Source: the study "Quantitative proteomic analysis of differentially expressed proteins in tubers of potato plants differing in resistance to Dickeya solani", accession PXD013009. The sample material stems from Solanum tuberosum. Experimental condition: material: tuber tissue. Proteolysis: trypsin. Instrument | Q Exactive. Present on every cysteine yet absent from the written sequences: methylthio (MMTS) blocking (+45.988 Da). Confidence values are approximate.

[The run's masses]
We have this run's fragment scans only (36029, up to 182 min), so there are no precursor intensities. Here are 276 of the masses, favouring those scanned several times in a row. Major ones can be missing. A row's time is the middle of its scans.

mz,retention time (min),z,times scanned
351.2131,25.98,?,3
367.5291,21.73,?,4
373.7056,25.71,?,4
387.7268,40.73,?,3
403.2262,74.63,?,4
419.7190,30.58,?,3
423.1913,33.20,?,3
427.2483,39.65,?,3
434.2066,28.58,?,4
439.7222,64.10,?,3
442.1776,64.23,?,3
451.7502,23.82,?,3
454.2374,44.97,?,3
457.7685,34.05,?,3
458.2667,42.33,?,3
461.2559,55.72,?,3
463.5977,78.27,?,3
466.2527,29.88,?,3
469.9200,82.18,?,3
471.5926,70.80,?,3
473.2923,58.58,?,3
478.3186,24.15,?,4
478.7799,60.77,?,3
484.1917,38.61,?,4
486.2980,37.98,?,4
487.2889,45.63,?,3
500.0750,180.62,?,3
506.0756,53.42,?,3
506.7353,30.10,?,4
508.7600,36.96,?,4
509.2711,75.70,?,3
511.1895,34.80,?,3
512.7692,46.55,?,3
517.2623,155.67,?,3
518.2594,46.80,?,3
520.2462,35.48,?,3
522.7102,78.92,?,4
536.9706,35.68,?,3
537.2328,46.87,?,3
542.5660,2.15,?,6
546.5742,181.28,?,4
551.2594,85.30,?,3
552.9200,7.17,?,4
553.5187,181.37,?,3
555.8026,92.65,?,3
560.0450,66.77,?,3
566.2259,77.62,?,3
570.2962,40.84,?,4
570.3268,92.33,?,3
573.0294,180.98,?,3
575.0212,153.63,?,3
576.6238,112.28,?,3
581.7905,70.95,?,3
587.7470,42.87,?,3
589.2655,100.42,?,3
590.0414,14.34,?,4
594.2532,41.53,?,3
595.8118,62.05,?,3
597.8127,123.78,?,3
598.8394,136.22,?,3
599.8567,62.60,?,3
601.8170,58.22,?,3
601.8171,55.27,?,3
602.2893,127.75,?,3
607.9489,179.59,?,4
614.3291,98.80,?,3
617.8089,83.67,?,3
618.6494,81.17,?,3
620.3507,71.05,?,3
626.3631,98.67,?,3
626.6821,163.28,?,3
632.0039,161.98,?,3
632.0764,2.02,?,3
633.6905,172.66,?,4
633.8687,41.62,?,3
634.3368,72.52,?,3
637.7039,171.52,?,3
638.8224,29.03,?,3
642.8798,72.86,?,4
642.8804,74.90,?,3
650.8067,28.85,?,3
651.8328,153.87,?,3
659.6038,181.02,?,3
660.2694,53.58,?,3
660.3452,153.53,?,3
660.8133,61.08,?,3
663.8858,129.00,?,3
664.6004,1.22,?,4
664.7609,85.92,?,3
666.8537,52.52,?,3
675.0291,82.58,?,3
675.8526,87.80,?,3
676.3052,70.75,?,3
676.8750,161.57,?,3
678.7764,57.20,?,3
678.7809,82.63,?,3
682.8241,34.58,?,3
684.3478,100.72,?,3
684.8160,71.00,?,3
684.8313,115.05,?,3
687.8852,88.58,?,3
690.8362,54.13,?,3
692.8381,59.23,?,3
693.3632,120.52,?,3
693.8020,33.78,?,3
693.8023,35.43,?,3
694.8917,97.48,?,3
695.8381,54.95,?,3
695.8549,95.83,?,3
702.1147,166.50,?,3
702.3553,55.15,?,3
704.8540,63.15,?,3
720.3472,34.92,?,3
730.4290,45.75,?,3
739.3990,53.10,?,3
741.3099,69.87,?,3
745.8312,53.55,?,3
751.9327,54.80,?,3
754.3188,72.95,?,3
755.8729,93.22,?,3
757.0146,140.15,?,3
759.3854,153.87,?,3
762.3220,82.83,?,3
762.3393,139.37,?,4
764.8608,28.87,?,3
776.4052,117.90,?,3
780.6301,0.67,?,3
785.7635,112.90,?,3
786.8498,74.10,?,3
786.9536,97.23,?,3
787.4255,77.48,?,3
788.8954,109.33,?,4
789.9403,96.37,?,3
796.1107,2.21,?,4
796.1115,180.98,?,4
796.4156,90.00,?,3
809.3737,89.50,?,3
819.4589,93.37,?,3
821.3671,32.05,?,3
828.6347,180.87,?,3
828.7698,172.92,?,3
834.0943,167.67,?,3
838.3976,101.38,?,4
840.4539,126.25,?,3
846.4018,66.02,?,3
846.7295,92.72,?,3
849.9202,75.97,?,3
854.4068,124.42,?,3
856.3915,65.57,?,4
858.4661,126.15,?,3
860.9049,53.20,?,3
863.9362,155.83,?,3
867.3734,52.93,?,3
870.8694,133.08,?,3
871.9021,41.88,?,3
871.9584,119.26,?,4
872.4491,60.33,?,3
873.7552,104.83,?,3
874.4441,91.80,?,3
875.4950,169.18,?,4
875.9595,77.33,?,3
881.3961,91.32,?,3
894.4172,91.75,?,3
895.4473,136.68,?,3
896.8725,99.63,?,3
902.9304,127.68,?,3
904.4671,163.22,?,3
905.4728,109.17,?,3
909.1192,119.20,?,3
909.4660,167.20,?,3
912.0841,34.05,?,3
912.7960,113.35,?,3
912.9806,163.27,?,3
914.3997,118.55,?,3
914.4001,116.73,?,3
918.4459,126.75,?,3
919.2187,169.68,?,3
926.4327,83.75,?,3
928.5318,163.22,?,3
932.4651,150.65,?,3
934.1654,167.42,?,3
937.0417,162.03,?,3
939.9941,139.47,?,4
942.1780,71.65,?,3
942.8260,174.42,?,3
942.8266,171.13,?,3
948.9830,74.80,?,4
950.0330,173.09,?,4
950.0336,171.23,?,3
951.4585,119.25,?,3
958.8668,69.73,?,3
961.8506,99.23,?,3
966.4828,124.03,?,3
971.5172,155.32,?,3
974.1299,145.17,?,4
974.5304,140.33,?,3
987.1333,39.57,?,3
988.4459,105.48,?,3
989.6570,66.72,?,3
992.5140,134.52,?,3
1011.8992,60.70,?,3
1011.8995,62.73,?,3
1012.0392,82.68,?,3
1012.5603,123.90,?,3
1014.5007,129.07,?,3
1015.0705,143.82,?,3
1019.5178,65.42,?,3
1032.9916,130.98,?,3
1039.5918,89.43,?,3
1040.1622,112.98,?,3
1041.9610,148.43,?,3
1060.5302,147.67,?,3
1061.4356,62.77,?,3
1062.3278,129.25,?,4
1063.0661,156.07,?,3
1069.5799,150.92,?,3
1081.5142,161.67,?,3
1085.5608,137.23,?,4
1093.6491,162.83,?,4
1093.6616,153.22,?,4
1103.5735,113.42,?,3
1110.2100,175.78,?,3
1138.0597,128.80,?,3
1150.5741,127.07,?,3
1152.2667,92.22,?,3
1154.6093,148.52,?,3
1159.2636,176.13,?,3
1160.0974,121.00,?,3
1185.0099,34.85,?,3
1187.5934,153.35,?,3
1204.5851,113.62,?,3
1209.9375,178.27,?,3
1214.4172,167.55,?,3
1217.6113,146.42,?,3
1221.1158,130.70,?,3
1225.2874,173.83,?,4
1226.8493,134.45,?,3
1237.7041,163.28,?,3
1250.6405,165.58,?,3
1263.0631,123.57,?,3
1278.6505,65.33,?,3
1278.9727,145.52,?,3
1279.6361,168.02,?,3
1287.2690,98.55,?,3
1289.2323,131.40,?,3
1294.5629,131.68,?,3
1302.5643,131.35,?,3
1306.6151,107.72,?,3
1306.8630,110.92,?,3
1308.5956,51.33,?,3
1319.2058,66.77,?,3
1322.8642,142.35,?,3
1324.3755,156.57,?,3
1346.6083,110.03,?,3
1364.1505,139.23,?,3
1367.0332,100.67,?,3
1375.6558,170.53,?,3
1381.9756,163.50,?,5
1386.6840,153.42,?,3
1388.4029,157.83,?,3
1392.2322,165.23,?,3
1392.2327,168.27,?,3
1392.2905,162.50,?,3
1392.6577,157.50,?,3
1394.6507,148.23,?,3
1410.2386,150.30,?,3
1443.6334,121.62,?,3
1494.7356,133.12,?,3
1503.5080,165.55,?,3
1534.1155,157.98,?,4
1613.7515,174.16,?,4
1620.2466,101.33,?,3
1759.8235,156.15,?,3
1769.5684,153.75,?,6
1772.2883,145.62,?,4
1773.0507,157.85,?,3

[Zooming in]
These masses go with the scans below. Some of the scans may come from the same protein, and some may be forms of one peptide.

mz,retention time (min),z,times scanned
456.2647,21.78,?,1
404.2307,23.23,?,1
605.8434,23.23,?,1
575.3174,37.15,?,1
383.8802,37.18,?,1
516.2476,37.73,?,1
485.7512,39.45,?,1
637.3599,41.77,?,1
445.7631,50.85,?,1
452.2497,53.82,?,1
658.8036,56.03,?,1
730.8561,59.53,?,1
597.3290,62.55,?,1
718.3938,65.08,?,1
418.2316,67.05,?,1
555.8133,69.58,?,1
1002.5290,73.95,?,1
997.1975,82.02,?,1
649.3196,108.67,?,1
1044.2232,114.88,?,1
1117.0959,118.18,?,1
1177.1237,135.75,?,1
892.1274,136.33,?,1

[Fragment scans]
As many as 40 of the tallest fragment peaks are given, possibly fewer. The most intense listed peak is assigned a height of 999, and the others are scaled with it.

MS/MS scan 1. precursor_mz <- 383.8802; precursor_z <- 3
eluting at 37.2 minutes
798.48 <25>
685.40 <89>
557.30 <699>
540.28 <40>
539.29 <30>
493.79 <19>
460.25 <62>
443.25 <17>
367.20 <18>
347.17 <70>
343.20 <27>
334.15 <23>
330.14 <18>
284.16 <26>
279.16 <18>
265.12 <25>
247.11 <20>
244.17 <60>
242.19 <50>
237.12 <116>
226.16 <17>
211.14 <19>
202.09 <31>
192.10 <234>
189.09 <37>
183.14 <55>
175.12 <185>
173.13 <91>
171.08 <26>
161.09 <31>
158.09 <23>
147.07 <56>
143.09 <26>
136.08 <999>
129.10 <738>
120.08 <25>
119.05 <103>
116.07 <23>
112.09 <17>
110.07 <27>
Peaks accounted for:
- 175.12: y1 +R
- 347.17: y3 +GD
- 460.25: y4 +L
- 557.30: y5 +P
- 279.16: y5^2
- 685.40: y6 +K
- 343.20: y6^2
- 798.48: y7 +L
- 493.79: y9^2 +TS
- 265.12: b2 +YT
- 158.09: y1-NH3
- 330.14: y3-NH3
- 539.29: y5-H2O
- 540.28: y5-NH3
- 247.11: b2-H2O
- 237.12: a2
- 161.09: int. TS-CO
- 189.09: int. TS
- 211.14: int. PL
- 226.16: int. KP
- 242.19: int. LK
- 112.09: immonium R-NH3
- 136.08: immonium Y
Sequences that fit:
1) YTSLKPLGDR [99%]
From: 20 kDa chaperonin, chloroplastic (LOC102578514, M0ZT89)

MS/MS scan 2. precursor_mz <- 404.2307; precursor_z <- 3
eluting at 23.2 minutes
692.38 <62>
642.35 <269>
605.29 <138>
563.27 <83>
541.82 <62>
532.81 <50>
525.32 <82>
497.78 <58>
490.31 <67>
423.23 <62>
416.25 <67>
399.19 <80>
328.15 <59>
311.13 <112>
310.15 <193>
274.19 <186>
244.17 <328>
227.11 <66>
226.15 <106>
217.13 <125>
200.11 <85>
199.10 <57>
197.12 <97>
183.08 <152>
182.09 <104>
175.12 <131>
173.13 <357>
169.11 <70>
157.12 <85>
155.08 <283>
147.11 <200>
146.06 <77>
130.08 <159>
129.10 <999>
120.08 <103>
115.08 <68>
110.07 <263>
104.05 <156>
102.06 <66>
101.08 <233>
Peaks accounted for:
- 147.11: y1 +K
- 244.17: y2 +P
- 416.25: y4 +TA
- 642.35: y6 +PE
- 129.10: y1-H2O
- 497.78: y9-NH3^2
- 182.09: b2-H2O
- 183.08: b2-NH3
- 310.15: b3-H2O
- 423.23: b4-H2O
- 328.15: int. PET
Sequences that fit:
1) QAQLKPETAPK [99%]
From: Cyanate lyase C-terminal domain-containing protein (KY290_037692, A0ABQ7TW95)

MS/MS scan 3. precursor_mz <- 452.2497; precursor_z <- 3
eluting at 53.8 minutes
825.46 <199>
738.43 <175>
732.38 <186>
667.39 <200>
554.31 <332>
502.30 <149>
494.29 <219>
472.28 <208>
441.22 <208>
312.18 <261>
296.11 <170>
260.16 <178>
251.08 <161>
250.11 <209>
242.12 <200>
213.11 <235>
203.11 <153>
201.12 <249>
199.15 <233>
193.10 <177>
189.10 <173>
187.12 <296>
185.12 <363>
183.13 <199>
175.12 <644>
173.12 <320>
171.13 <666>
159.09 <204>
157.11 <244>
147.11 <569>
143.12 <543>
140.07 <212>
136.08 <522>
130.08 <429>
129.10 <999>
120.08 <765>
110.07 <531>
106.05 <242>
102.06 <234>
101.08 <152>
Peaks accounted for:
- 312.18: y2 +HR
- 441.22: y3 +E
- 554.31: y4 +I
- 667.39: y5 +L
- 738.43: y6 +A
- 825.46: y7 +S
- 203.11: a2
- 110.07: immonium H
Sequences that fit:
1) ETVVTSALIEHR [99%]
From: Diphosphomevalonate decarboxylase (KY290_009097, A0ABQ7WA98)

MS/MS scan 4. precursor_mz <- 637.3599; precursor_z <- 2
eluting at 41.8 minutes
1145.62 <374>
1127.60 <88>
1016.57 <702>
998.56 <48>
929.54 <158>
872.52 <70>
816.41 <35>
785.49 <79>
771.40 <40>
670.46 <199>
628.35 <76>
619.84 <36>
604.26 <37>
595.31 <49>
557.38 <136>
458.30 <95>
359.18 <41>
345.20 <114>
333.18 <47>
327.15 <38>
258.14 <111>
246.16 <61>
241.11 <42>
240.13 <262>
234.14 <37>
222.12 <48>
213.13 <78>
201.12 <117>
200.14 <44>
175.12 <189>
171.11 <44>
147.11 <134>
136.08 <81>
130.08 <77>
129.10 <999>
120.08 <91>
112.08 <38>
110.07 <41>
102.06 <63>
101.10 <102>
Peaks accounted for:
- 175.12: y1 +R
- 246.16: y2 +A
- 557.38: y5 +VIV
- 670.46: y6 +I
- 785.49: y7 +D
- 872.52: y8 +S
- 929.54: y9 +G
- 1016.57: y10 +S
- 1145.62: y11 +E
- 604.26: b6
- 816.41: b8 +IV
- 998.56: y10-H2O
- 1127.60: y11-H2O
- 240.13: b2-H2O
Sequences that fit:
1) KESGSDIVIVAR [99%]
From: Isocitrate lyase and phosphorylmutase (LOC102580274, M1C5K3)

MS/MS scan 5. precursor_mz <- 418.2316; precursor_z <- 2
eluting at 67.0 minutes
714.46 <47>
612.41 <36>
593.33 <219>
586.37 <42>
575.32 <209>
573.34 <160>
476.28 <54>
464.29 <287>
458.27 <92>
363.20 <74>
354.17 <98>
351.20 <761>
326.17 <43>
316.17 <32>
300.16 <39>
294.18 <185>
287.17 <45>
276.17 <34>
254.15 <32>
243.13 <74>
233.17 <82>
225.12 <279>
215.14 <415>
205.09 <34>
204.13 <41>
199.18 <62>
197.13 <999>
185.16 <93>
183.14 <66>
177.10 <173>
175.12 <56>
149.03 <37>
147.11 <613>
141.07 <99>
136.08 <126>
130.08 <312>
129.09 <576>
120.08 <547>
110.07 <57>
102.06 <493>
Peaks accounted for:
- 147.11: y1 +K
- 294.18: y2 +F
- 351.20: y3 +G
- 464.29: y4 +I
- 593.33: y5 +E
- 243.13: b2 +EL
- 276.17: y2-H2O
- 575.32: y5-H2O
- 225.12: b2-H2O
- 354.17: b3-H2O
- 102.06: a1
- 215.14: a2
- 300.16: int. EIG
- 120.08: immonium F
Sequences that fit:
1) ELEIGFK [90%]
From: Protein translocase (LOC102597734, M0ZIN7)

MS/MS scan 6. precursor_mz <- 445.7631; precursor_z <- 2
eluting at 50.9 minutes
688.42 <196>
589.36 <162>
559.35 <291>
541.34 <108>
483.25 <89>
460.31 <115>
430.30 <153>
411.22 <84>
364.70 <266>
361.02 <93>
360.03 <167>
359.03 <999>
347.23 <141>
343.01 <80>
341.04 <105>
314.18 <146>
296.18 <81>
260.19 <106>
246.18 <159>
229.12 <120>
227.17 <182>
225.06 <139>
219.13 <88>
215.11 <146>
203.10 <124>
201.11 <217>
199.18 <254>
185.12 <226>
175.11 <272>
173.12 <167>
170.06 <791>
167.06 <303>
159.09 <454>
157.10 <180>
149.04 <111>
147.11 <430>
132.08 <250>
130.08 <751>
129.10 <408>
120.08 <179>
Peaks accounted for:
- 147.11: y1 +K
- 260.19: y2 +I
- 347.23: y3 +S
- 460.31: y4 +I
- 589.36: y5 +E
- 688.42: y6 +V
- 203.10: b2 +TT
- 129.10: y1-H2O
- 130.08: y1-NH3
- 175.11: a2
Sequences that fit:
1) TTVEISIK [99%]
From: 20 kDa chaperonin, chloroplastic (LOC102578514, M0ZT89)

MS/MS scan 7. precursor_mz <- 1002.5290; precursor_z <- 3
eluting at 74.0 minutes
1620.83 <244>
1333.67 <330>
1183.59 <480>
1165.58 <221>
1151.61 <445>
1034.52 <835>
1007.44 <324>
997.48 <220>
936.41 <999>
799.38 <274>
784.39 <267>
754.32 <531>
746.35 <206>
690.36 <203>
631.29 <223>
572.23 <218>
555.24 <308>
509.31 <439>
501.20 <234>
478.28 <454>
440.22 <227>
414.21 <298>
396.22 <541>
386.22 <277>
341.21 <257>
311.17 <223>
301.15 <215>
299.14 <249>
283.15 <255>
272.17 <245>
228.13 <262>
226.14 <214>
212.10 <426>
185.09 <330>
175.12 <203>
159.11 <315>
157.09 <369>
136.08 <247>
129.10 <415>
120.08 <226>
Peaks accounted for:
- 784.39: y8
- 1620.83: y17
- 1183.59: y24^2
- 301.15: b4
- 129.10: y1-H2O
- 396.22: b5-H2O
- 509.31: b6-H2O
Sequences that fit:
1) SVGGILLPM(ox)SAQSKPQGGEVVAVGEGHSIGK [60%]
2) anything else [40%]
From: 20 kDa chaperonin, chloroplastic (LOC102578514, M0ZT89), if the peptide is right

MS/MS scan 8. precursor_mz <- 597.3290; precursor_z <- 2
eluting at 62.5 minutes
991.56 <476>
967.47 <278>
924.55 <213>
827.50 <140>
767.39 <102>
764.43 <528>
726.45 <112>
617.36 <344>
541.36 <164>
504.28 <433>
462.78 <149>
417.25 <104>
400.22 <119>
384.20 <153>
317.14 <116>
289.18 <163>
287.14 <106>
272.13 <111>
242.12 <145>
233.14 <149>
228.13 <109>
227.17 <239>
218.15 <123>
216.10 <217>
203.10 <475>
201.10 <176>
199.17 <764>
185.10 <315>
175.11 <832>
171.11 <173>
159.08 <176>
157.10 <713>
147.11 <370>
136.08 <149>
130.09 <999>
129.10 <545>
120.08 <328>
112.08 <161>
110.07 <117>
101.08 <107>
Peaks accounted for:
- 147.11: y1 +K
- 218.15: y2 +A
- 289.18: y3 +A
- 417.25: y4 +Q
- 504.28: y5 +S
- 617.36: y6 +L
- 764.43: y7 +F
- 991.56: y10 +GGL
- 203.10: b2 +TT
- 317.14: b4 +GG
- 129.10: y1-H2O
- 130.09: y1-NH3
- 400.22: y4-NH3
- 175.11: a2
- 171.11: int. GL
- 216.10: int. SQ
- 228.13: int. GGL
- 287.14: int. SQA
- 120.08: immonium F
Sequences that fit:
1) TTGGLFLSQAAK [99%]
From: 20 kDa chaperonin, chloroplastic (LOC102578514, M0ZT89)

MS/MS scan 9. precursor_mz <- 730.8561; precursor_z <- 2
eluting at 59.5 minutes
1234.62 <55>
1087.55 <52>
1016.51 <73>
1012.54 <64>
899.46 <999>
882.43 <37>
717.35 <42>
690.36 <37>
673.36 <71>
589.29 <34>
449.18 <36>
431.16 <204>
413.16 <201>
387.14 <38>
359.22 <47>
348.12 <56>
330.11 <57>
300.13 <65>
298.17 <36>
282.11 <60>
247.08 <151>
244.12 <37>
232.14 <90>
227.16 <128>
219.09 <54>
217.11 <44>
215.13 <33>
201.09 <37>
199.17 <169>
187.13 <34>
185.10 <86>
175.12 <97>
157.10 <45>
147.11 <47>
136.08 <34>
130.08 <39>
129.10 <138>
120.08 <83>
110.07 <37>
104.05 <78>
Peaks accounted for:
- 175.12: y1 +R
- 673.36: y6
- 899.46: y8 +PE
- 1012.54: y9 +I
- 247.08: b2 +MD
- 348.12: b3 +T
- 449.18: b4 +T
- 882.43: y8-NH3
- 330.11: b3-H2O
- 431.16: b4-H2O
- 104.05: immonium M
Sequences that fit:
1) MDTTIPENAELAR [99%]
From: protein disulfide-isomerase (KY290_024785, A0ABQ7URN6)

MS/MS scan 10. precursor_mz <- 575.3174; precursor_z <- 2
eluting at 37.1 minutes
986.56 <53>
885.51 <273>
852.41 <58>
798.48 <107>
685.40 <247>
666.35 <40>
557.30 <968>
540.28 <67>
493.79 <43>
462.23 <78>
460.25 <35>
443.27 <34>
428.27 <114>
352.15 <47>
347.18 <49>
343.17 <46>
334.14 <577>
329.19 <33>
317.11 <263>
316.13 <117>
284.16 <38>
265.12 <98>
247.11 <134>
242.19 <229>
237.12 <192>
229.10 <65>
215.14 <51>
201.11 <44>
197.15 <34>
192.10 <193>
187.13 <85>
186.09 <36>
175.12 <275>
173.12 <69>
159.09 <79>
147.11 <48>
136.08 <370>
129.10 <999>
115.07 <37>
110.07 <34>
Same neutral mass as scan 1, at another charge and at about the same time. Shared peaks include scan 1's b2, y1, y4, y5, y6, y7 and y9^2.
Peaks accounted for:
- 175.12: y1 +R
- 460.25: y4 +LGD
- 557.30: y5 +P
- 685.40: y6 +K
- 798.48: y7 +L
- 885.51: y8 +S
- 443.27: y8^2
- 986.56: y9 +T
- 493.79: y9^2
- 265.12: b2 +YT
- 352.15: b3 +S
- 540.28: y5-NH3
- 247.11: b2-H2O
- 334.14: b3-H2O
- 237.12: a2
- 242.19: int. LK
- 136.08: immonium Y
Sequences that fit:
1) YTSLKPLGDR [99%]
From: 20 kDa chaperonin, chloroplastic (LOC102578514, M0ZT89)

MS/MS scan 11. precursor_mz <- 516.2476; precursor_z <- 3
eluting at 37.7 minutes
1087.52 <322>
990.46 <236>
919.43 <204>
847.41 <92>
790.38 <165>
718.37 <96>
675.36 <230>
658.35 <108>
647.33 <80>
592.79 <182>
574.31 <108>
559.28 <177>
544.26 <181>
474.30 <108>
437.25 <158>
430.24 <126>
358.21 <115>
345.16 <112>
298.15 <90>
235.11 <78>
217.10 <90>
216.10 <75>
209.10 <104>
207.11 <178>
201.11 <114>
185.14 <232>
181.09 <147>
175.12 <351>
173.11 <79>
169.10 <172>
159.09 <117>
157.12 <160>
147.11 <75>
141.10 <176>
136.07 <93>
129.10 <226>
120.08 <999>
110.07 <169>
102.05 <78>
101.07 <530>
Peaks accounted for:
- 175.12: y1 +R
- 437.25: y3 +YV
- 574.31: y4 +H
- 675.36: y5 +T
- 790.38: y6 +D
- 919.43: y7 +E
- 990.46: y8 +A
- 1087.52: y9 +P
- 544.26: y9^2
- 592.79: y10^2 +P
- 217.10: b2-H2O
- 207.11: a2
- 216.10: int. SQ
- 102.05: immonium E
- 110.07: immonium H
- 120.08: immonium F
- 136.07: immonium Y
Sequences that fit:
1) FSQPPAEDTHYVR [99%]
From: Protein translocase (LOC102597734, M0ZIN7)

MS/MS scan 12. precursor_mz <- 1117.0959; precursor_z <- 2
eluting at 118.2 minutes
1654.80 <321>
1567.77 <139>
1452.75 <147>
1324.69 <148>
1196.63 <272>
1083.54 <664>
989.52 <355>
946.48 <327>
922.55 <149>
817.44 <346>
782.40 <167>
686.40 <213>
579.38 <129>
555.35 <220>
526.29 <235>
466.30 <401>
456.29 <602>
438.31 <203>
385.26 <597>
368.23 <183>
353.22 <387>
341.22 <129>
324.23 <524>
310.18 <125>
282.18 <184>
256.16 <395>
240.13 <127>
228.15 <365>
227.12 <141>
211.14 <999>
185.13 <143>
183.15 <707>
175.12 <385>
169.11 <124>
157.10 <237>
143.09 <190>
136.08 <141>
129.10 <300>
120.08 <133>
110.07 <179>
Peaks accounted for:
- 175.12: y1 +R
- 385.26: y3 +PL
- 456.29: y4 +A
- 686.40: y6 +MV
- 817.44: y7 +M
- 946.48: y8 +E
- 1083.54: y9 +H
- 1196.63: y10 +I
- 1324.69: y11 +Q
- 1452.75: y12 +Q
- 1567.77: y13 +D
- 1654.80: y14 +S
- 989.52: y17^2 +PLL
- 256.16: b3 +AAL
- 353.22: b4 +P
- 466.30: b5 +L
- 579.38: b6 +L
- 368.23: y3-NH3
- 438.31: a5
- 183.15: int. LP-CO
- 185.13: int. AL
- 211.14: int. LP
- 282.18: int. ALP
- 324.23: int. LPL
- 526.29: int. PLLSD
- 110.07: immonium H
Sequences that fit:
1) AALPLLSDQQIHEMMVAPLR [99%]
From: Cyanate lyase C-terminal domain-containing protein (KY290_037692, A0ABQ7TW95)

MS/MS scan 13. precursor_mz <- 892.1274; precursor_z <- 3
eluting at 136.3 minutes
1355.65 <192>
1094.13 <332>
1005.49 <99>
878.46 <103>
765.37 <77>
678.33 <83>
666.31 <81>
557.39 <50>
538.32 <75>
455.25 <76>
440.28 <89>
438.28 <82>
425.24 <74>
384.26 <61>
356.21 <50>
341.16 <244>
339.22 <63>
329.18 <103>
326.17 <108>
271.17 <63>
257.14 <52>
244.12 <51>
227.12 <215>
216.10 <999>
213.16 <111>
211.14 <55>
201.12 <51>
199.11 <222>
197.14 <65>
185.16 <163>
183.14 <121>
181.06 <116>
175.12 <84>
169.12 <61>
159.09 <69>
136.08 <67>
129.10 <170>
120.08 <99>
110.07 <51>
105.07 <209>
Peaks accounted for:
- 1355.65: y12
- 678.33: y12^2
- 216.10: b2 +SQ
- 329.18: b3 +I
- 326.17: int. PVE
- 425.24: int. PVEV
- 538.32: int. PVEVL
- 666.31: int. PENPVE
- 120.08: immonium F
- 136.08: immonium Y
Sequences that fit:
1) SQIPENPVEVLIPEVYDKFSGEGK [60%]
2) anything else [40%]
From: Isocitrate lyase and phosphorylmutase (LOC102580274, M1C5K3), if the peptide is right

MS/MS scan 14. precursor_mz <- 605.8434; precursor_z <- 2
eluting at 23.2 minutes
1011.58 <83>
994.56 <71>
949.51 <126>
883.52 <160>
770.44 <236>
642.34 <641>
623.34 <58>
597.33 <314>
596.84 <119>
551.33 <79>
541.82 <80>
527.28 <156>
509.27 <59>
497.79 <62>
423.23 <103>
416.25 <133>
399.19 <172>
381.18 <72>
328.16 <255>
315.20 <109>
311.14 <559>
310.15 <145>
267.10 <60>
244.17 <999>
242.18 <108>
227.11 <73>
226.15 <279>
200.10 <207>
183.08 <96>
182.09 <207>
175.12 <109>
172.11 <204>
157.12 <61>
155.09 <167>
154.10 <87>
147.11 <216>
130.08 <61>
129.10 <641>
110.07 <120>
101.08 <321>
The same neutral mass as scan 2, in a different charge state and at about the same time. Recurring here: scan 2's y1, y2, y4 and y6.
Peaks accounted for:
- 147.11: y1 +K
- 244.17: y2 +P
- 315.20: y3 +A
- 416.25: y4 +T
- 642.34: y6 +PE
- 770.44: y7 +K
- 883.52: y8 +L
- 1011.58: y9 +Q
- 541.82: y10^2 +A
- 200.10: b2 +QA
- 328.16: b3 +Q
- 129.10: y1-H2O
- 226.15: y2-H2O
- 527.28: y5-H2O
- 994.56: y9-NH3
- 497.79: y9-NH3^2
- 182.09: b2-H2O
- 183.08: b2-NH3
- 310.15: b3-H2O
- 311.14: b3-NH3
- 423.23: b4-H2O
- 551.33: b5-H2O
- 949.51: b9-H2O
- 172.11: a2
- 596.84: parent-H2O^2
- 597.33: parent-NH3^2
- 399.19: int. PETA
Sequences that fit:
1) QAQLKPETAPK [99%]
From: Cyanate lyase C-terminal domain-containing protein (KY290_037692, A0ABQ7TW95)

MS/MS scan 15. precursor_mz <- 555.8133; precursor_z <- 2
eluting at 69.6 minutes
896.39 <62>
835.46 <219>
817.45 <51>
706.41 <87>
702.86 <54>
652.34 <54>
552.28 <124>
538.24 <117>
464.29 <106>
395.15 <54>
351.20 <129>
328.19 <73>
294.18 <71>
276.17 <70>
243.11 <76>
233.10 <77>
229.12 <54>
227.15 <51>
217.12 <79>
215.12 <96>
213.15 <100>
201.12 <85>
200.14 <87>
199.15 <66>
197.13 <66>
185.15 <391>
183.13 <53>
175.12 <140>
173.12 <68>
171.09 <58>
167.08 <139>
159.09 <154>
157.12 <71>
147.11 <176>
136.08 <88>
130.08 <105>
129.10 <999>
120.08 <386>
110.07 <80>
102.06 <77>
Compared with scan 5, this peptide measures about 275.16 Da heavier. Shared peaks include scan 5's y1, y2, y3 and y4.
Peaks accounted for:
- 147.11: y1 +K
- 294.18: y2 +F
- 351.20: y3 +G
- 464.29: y4 +I
- 706.41: y6 +LE
- 835.46: y7 +E
- 276.17: b2 +FK
- 817.45: b7
- 129.10: y1-H2O
- 120.08: immonium F
Sequences that fit:
1) FKELEIGFK [99%]
From: Protein translocase (LOC102597734, M0ZIN7)

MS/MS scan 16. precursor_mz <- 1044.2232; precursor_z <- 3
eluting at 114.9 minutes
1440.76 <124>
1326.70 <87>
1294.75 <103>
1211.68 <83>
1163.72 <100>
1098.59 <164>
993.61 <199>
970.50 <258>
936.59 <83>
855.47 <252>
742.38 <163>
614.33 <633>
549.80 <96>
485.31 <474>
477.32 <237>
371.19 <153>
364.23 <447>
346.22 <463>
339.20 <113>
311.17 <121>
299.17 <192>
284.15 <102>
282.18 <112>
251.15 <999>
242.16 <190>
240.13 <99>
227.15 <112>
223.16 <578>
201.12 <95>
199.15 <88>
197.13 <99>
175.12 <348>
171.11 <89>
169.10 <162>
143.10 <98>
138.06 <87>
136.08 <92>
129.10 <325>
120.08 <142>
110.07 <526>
Peaks accounted for:
- 175.12: y1 +R
- 614.33: y5
- 742.38: y6 +Q
- 855.47: y7 +L
- 970.50: y8 +D
- 1098.59: y9 +K
- 549.80: y9^2
- 1211.68: y10 +I
- 1326.70: y11 +D
- 1440.76: y25^2
- 251.15: b2 +HL
- 364.23: b3 +I
- 477.32: b4 +L
- 346.22: b3-H2O
- 223.16: a2
- 171.11: int. GI
- 339.20: int. LQP
- 110.07: immonium H
Sequences that fit:
1) HLILKEDDIVGILETDDIKDLQPLNDR [90%]
From: 20 kDa chaperonin, chloroplastic (LOC102578514, M0ZT89)

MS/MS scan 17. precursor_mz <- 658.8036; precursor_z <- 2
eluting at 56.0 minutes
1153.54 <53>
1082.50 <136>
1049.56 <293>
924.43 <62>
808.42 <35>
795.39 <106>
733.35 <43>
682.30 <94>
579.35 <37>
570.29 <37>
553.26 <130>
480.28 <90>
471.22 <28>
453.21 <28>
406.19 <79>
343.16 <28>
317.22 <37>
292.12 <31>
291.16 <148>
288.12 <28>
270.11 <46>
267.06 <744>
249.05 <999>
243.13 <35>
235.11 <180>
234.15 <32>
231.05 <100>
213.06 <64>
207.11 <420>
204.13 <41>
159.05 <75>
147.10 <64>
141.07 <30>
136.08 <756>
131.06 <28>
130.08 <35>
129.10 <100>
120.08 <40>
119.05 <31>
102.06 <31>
Peaks accounted for:
- 234.15: y2 +SK
- 291.16: y3 +G
- 406.19: y4 +D
- 553.26: y5 +F
- 682.30: y6 +E
- 795.39: y7 +L
- 924.43: y8 +E
- 1082.50: y10 +GT
- 1153.54: y11 +A
- 235.11: b2 +YA
- 207.11: a2
- 243.13: int. EL
- 120.08: immonium F
- 136.08: immonium Y
Sequences that fit:
1) YAGTELEFDGSK [99%]
From: 20 kDa chaperonin, chloroplastic (LOC102578514, M0ZT89)

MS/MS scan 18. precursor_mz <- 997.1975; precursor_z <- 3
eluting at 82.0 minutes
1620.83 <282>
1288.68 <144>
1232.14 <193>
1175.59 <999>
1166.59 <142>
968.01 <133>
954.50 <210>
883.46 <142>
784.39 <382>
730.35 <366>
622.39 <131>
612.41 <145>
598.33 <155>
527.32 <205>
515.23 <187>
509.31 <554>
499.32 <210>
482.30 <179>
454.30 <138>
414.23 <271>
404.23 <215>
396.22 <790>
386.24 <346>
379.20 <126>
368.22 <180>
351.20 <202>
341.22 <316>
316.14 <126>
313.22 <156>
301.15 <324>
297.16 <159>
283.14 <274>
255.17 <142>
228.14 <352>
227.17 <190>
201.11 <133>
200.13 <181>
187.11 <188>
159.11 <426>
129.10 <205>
Peaks accounted for:
- 159.11: y3^2 +IGK
- 598.33: y6 +GHS
- 784.39: y8 +GE
- 883.46: y9 +V
- 954.50: y10 +A
- 1620.83: y17
- 1175.59: y24^2
- 1232.14: y25^2 +L
- 1288.68: y26^2 +L
- 187.11: b2 +SV
- 301.15: b4 +GG
- 414.23: b5 +I
- 527.32: b6 +L
- 129.10: y1-H2O
- 386.24: y4-H2O
- 1166.59: y24-H2O^2
- 396.22: b5-H2O
- 509.31: b6-H2O
- 622.39: b7-H2O
- 499.32: a6
- 341.22: int. GGIL
- 515.23: int. PMSAQ
Sequences that fit:
1) SVGGILLPMSAQSKPQGGEVVAVGEGHSIGK [90%]
From: 20 kDa chaperonin, chloroplastic (LOC102578514, M0ZT89)

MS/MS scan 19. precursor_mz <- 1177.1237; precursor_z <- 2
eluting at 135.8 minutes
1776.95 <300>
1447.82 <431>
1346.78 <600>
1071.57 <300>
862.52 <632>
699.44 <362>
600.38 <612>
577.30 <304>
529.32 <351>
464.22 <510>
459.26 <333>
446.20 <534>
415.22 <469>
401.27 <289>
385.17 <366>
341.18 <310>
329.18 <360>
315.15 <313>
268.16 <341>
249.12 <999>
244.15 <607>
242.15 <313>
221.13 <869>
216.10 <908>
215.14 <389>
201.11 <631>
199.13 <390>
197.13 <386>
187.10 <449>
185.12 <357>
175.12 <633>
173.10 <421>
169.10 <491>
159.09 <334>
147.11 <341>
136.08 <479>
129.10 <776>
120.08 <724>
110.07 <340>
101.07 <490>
Peaks accounted for:
- 175.12: y1 +R
- 600.38: y5
- 699.44: y6 +V
- 862.52: y7 +Y
- 1346.78: y12
- 1447.82: y13 +T
- 1776.95: y16 +AEE
- 249.12: b2 +TF
- 464.22: b4 +SQ
- 577.30: b5 +I
- 446.20: b4-H2O
- 221.13: a2
- 197.13: int. LT-H2O
- 215.14: int. LT
- 120.08: immonium F
- 136.08: immonium Y
Sequences that fit:
1) TFSQIAEETGLTNVYVAQLLR [90%]
From: Cyanate lyase C-terminal domain-containing protein (KY290_037692, A0ABQ7TW95)

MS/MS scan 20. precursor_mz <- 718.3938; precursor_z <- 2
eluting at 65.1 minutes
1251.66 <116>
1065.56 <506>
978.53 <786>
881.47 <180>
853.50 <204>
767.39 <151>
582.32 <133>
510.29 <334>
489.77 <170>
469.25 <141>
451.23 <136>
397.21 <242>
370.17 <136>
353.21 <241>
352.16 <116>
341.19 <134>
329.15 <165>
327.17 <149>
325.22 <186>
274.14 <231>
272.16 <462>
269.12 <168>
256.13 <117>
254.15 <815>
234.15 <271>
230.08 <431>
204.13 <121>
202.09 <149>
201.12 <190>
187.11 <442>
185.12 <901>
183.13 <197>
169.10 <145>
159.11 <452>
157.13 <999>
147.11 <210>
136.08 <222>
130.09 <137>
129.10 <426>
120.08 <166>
Peaks accounted for:
- 147.11: y1 +K
- 234.15: y2 +S
- 397.21: y3 +Y
- 510.29: y4 +L
- 881.47: y8
- 978.53: y9 +P
- 489.77: y9^2
- 1065.56: y10 +S
- 1251.66: y12 +SV
- 272.16: b3 +ALS
- 129.10: y1-H2O
- 130.09: y1-NH3
- 254.15: b3-H2O
- 187.11: int. SV
- 201.12: int. LS
- 256.13: int. SVS-H2O
- 269.12: int. PGN
- 274.14: int. SVS
- 370.17: int. PGNT
- 582.32: int. PGNTVL
- 136.08: immonium Y
Sequences that fit:
1) ALSVSPGNTVLYSK [99%]
From: 20 kDa chaperonin, chloroplastic (LOC102578514, M0ZT89)

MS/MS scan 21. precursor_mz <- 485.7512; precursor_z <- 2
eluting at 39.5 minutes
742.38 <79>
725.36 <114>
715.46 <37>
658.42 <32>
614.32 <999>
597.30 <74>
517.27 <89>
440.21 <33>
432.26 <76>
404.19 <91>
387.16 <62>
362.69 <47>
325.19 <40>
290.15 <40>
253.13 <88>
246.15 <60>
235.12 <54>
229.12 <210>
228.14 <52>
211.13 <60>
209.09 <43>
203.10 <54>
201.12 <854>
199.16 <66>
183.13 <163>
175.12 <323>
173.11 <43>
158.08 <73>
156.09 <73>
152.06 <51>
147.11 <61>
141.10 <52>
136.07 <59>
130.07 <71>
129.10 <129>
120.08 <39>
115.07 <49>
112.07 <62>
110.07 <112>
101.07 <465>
Compared with scan 16, this peptide measures about 2160.16 Da lighter. Recurring here: scan 16's y1, y5 and y6.
Peaks accounted for:
- 175.12: y1 +R
- 290.15: y2 +D
- 404.19: y3 +N
- 517.27: y4 +L
- 614.32: y5 +P
- 742.38: y6 +Q
- 229.12: b2 +DL
- 387.16: y3-NH3
- 597.30: y5-NH3
- 725.36: y6-NH3
- 362.69: y6-H2O^2
- 201.12: a2
- 228.14: int. LN
- 325.19: int. PLN
- 440.21: int. PLND
- 101.07: immonium Q
Sequences that fit:
1) DLQPLNDR [99%]
From: 20 kDa chaperonin, chloroplastic (LOC102578514, M0ZT89)

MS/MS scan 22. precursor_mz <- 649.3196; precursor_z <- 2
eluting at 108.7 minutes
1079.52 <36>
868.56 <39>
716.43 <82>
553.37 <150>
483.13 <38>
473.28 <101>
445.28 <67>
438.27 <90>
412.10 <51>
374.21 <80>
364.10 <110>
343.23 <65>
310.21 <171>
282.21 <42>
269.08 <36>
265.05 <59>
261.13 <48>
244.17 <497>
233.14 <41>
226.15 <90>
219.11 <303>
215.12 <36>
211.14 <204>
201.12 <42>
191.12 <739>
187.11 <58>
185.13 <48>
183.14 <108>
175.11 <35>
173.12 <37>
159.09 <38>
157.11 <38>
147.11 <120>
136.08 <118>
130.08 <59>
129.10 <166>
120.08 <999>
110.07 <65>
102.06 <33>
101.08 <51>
Peaks accounted for:
- 147.11: y1 +K
- 244.17: y2 +P
- 343.23: y3 +V
- 553.37: y5 +PL
- 716.43: y6 +Y
- 1079.52: y9 +CDV
- 219.11: b2 +AF
- 483.13: b4 +CD
- 129.10: y1-H2O
- 191.12: a2
- 211.14: int. PL
- 310.21: int. PLV
- 364.10: int. CDV
- 374.21: int. YPL
- 412.10: int. FCD
- 473.28: int. VYPL
- 120.08: immonium F
- 136.08: immonium Y
Sequences that fit:
1) AFCDVYPLVPK [99%]
From: Isocitrate lyase and phosphorylmutase (LOC102580274, M1C5K3)

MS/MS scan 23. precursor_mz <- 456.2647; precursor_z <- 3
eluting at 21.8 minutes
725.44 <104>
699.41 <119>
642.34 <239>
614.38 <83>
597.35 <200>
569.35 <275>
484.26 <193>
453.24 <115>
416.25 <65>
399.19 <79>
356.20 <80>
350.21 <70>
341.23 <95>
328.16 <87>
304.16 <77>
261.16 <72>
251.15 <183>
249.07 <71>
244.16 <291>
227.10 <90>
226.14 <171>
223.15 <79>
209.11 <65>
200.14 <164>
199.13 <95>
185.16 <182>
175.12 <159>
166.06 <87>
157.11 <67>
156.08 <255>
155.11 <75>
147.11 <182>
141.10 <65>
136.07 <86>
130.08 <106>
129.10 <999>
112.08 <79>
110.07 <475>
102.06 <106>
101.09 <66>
Against scan 14, the neutral mass is about 156.10 Da heavier. Recurring here: that scan's y1, y2, y4 and y6. Moved by the same mass: scan 14's b3 to 484.26 (b4 here).
Peaks accounted for:
- 147.11: y1 +K
- 244.16: y2 +P
- 416.25: y4 +TA
- 642.34: y6 +PE
- 484.26: b4
- 597.35: b5 +L
- 725.44: b6 +K
- 129.10: y1-H2O
- 569.35: a5
- 328.16: int. QAQ
- 399.19: int. PETA
- 102.06: immonium E
Sequences that fit:
1) RQAQLKPETAPK [99%]
From: Cyanate lyase C-terminal domain-containing protein (KY290_037692, A0ABQ7TW95)

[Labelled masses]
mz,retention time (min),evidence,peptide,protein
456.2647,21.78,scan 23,RQAQLKPETAPK,Cyanate lyase C-terminal domain-containing protein (A0ABQ7TW95)
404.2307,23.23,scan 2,QAQLKPETAPK,Cyanate lyase C-terminal domain-containing protein (A0ABQ7TW95)
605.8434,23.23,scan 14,QAQLKPETAPK,Cyanate lyase C-terminal domain-containing protein (A0ABQ7TW95)
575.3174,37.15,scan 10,YTSLKPLGDR,"20 kDa chaperonin, chloroplastic (M0ZT89)"
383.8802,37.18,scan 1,YTSLKPLGDR,"20 kDa chaperonin, chloroplastic (M0ZT89)"
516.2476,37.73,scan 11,FSQPPAEDTHYVR,Protein translocase (M0ZIN7)
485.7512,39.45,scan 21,DLQPLNDR,"20 kDa chaperonin, chloroplastic (M0ZT89)"
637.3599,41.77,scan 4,KESGSDIVIVAR,Isocitrate lyase and phosphorylmutase (M1C5K3)
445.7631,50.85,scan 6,TTVEISIK,"20 kDa chaperonin, chloroplastic (M0ZT89)"
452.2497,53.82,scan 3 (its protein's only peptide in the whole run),ETVVTSALIEHR,Diphosphomevalonate decarboxylase (A0ABQ7WA98) (rests on one peptide)
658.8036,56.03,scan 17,YAGTELEFDGSK,"20 kDa chaperonin, chloroplastic (M0ZT89)"
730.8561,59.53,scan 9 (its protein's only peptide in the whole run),MDTTIPENAELAR,protein disulfide-isomerase (A0ABQ7URN6) (rests on one peptide)
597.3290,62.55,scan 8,TTGGLFLSQAAK,"20 kDa chaperonin, chloroplastic (M0ZT89)"
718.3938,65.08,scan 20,ALSVSPGNTVLYSK,"20 kDa chaperonin, chloroplastic (M0ZT89)"
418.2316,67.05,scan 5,ELEIGFK,Protein translocase (M0ZIN7)
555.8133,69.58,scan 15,FKELEIGFK,Protein translocase (M0ZIN7)
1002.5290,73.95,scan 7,SVGGILLPM(ox)SAQSKPQGGEVVAVGEGHSIGK (uncertain),"20 kDa chaperonin, chloroplastic (M0ZT89), if the peptide is right"
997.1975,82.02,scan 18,SVGGILLPMSAQSKPQGGEVVAVGEGHSIGK,"20 kDa chaperonin, chloroplastic (M0ZT89)"
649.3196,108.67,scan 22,AFCDVYPLVPK,Isocitrate lyase and phosphorylmutase (M1C5K3)
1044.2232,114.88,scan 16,HLILKEDDIVGILETDDIKDLQPLNDR,"20 kDa chaperonin, chloroplastic (M0ZT89)"
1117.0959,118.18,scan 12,AALPLLSDQQIHEMMVAPLR,Cyanate lyase C-terminal domain-containing protein (A0ABQ7TW95)
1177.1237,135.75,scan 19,TFSQIAEETGLTNVYVAQLLR,Cyanate lyase C-terminal domain-containing protein (A0ABQ7TW95)
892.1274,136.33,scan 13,SQIPENPVEVLIPEVYDKFSGEGK (uncertain),"Isocitrate lyase and phosphorylmutase (M1C5K3), if the peptide is right"

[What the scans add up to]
- Scans 1, 6, 8, 10, 16, 17, 18, 20 and 21: 8 peptides of 20 kDa chaperonin, chloroplastic (LOC102578514, M0ZT89). These scans cover residues 58-67, 79-117, 127-165, 177-188 and 212-225 of its 252 residues. Scan 7 may belong here too.
- Scans 2, 12, 14, 19 and 23: 4 peptides of Cyanate lyase C-terminal domain-containing protein (KY290_037692, A0ABQ7TW95). These scans cover residues 21-53 and 56-75 of its 208 residues.
- Scans 4 and 22: 2 peptides of Isocitrate lyase and phosphorylmutase (LOC102580274, M1C5K3). These scans cover residues 224-235 and 275-285 of its 505 residues. Scan 13 may belong here too.
- Scans 5, 11 and 15: 3 peptides of Protein translocase (LOC102597734, M0ZIN7). These scans cover residues 29-37 and 185-197 of its 263 residues.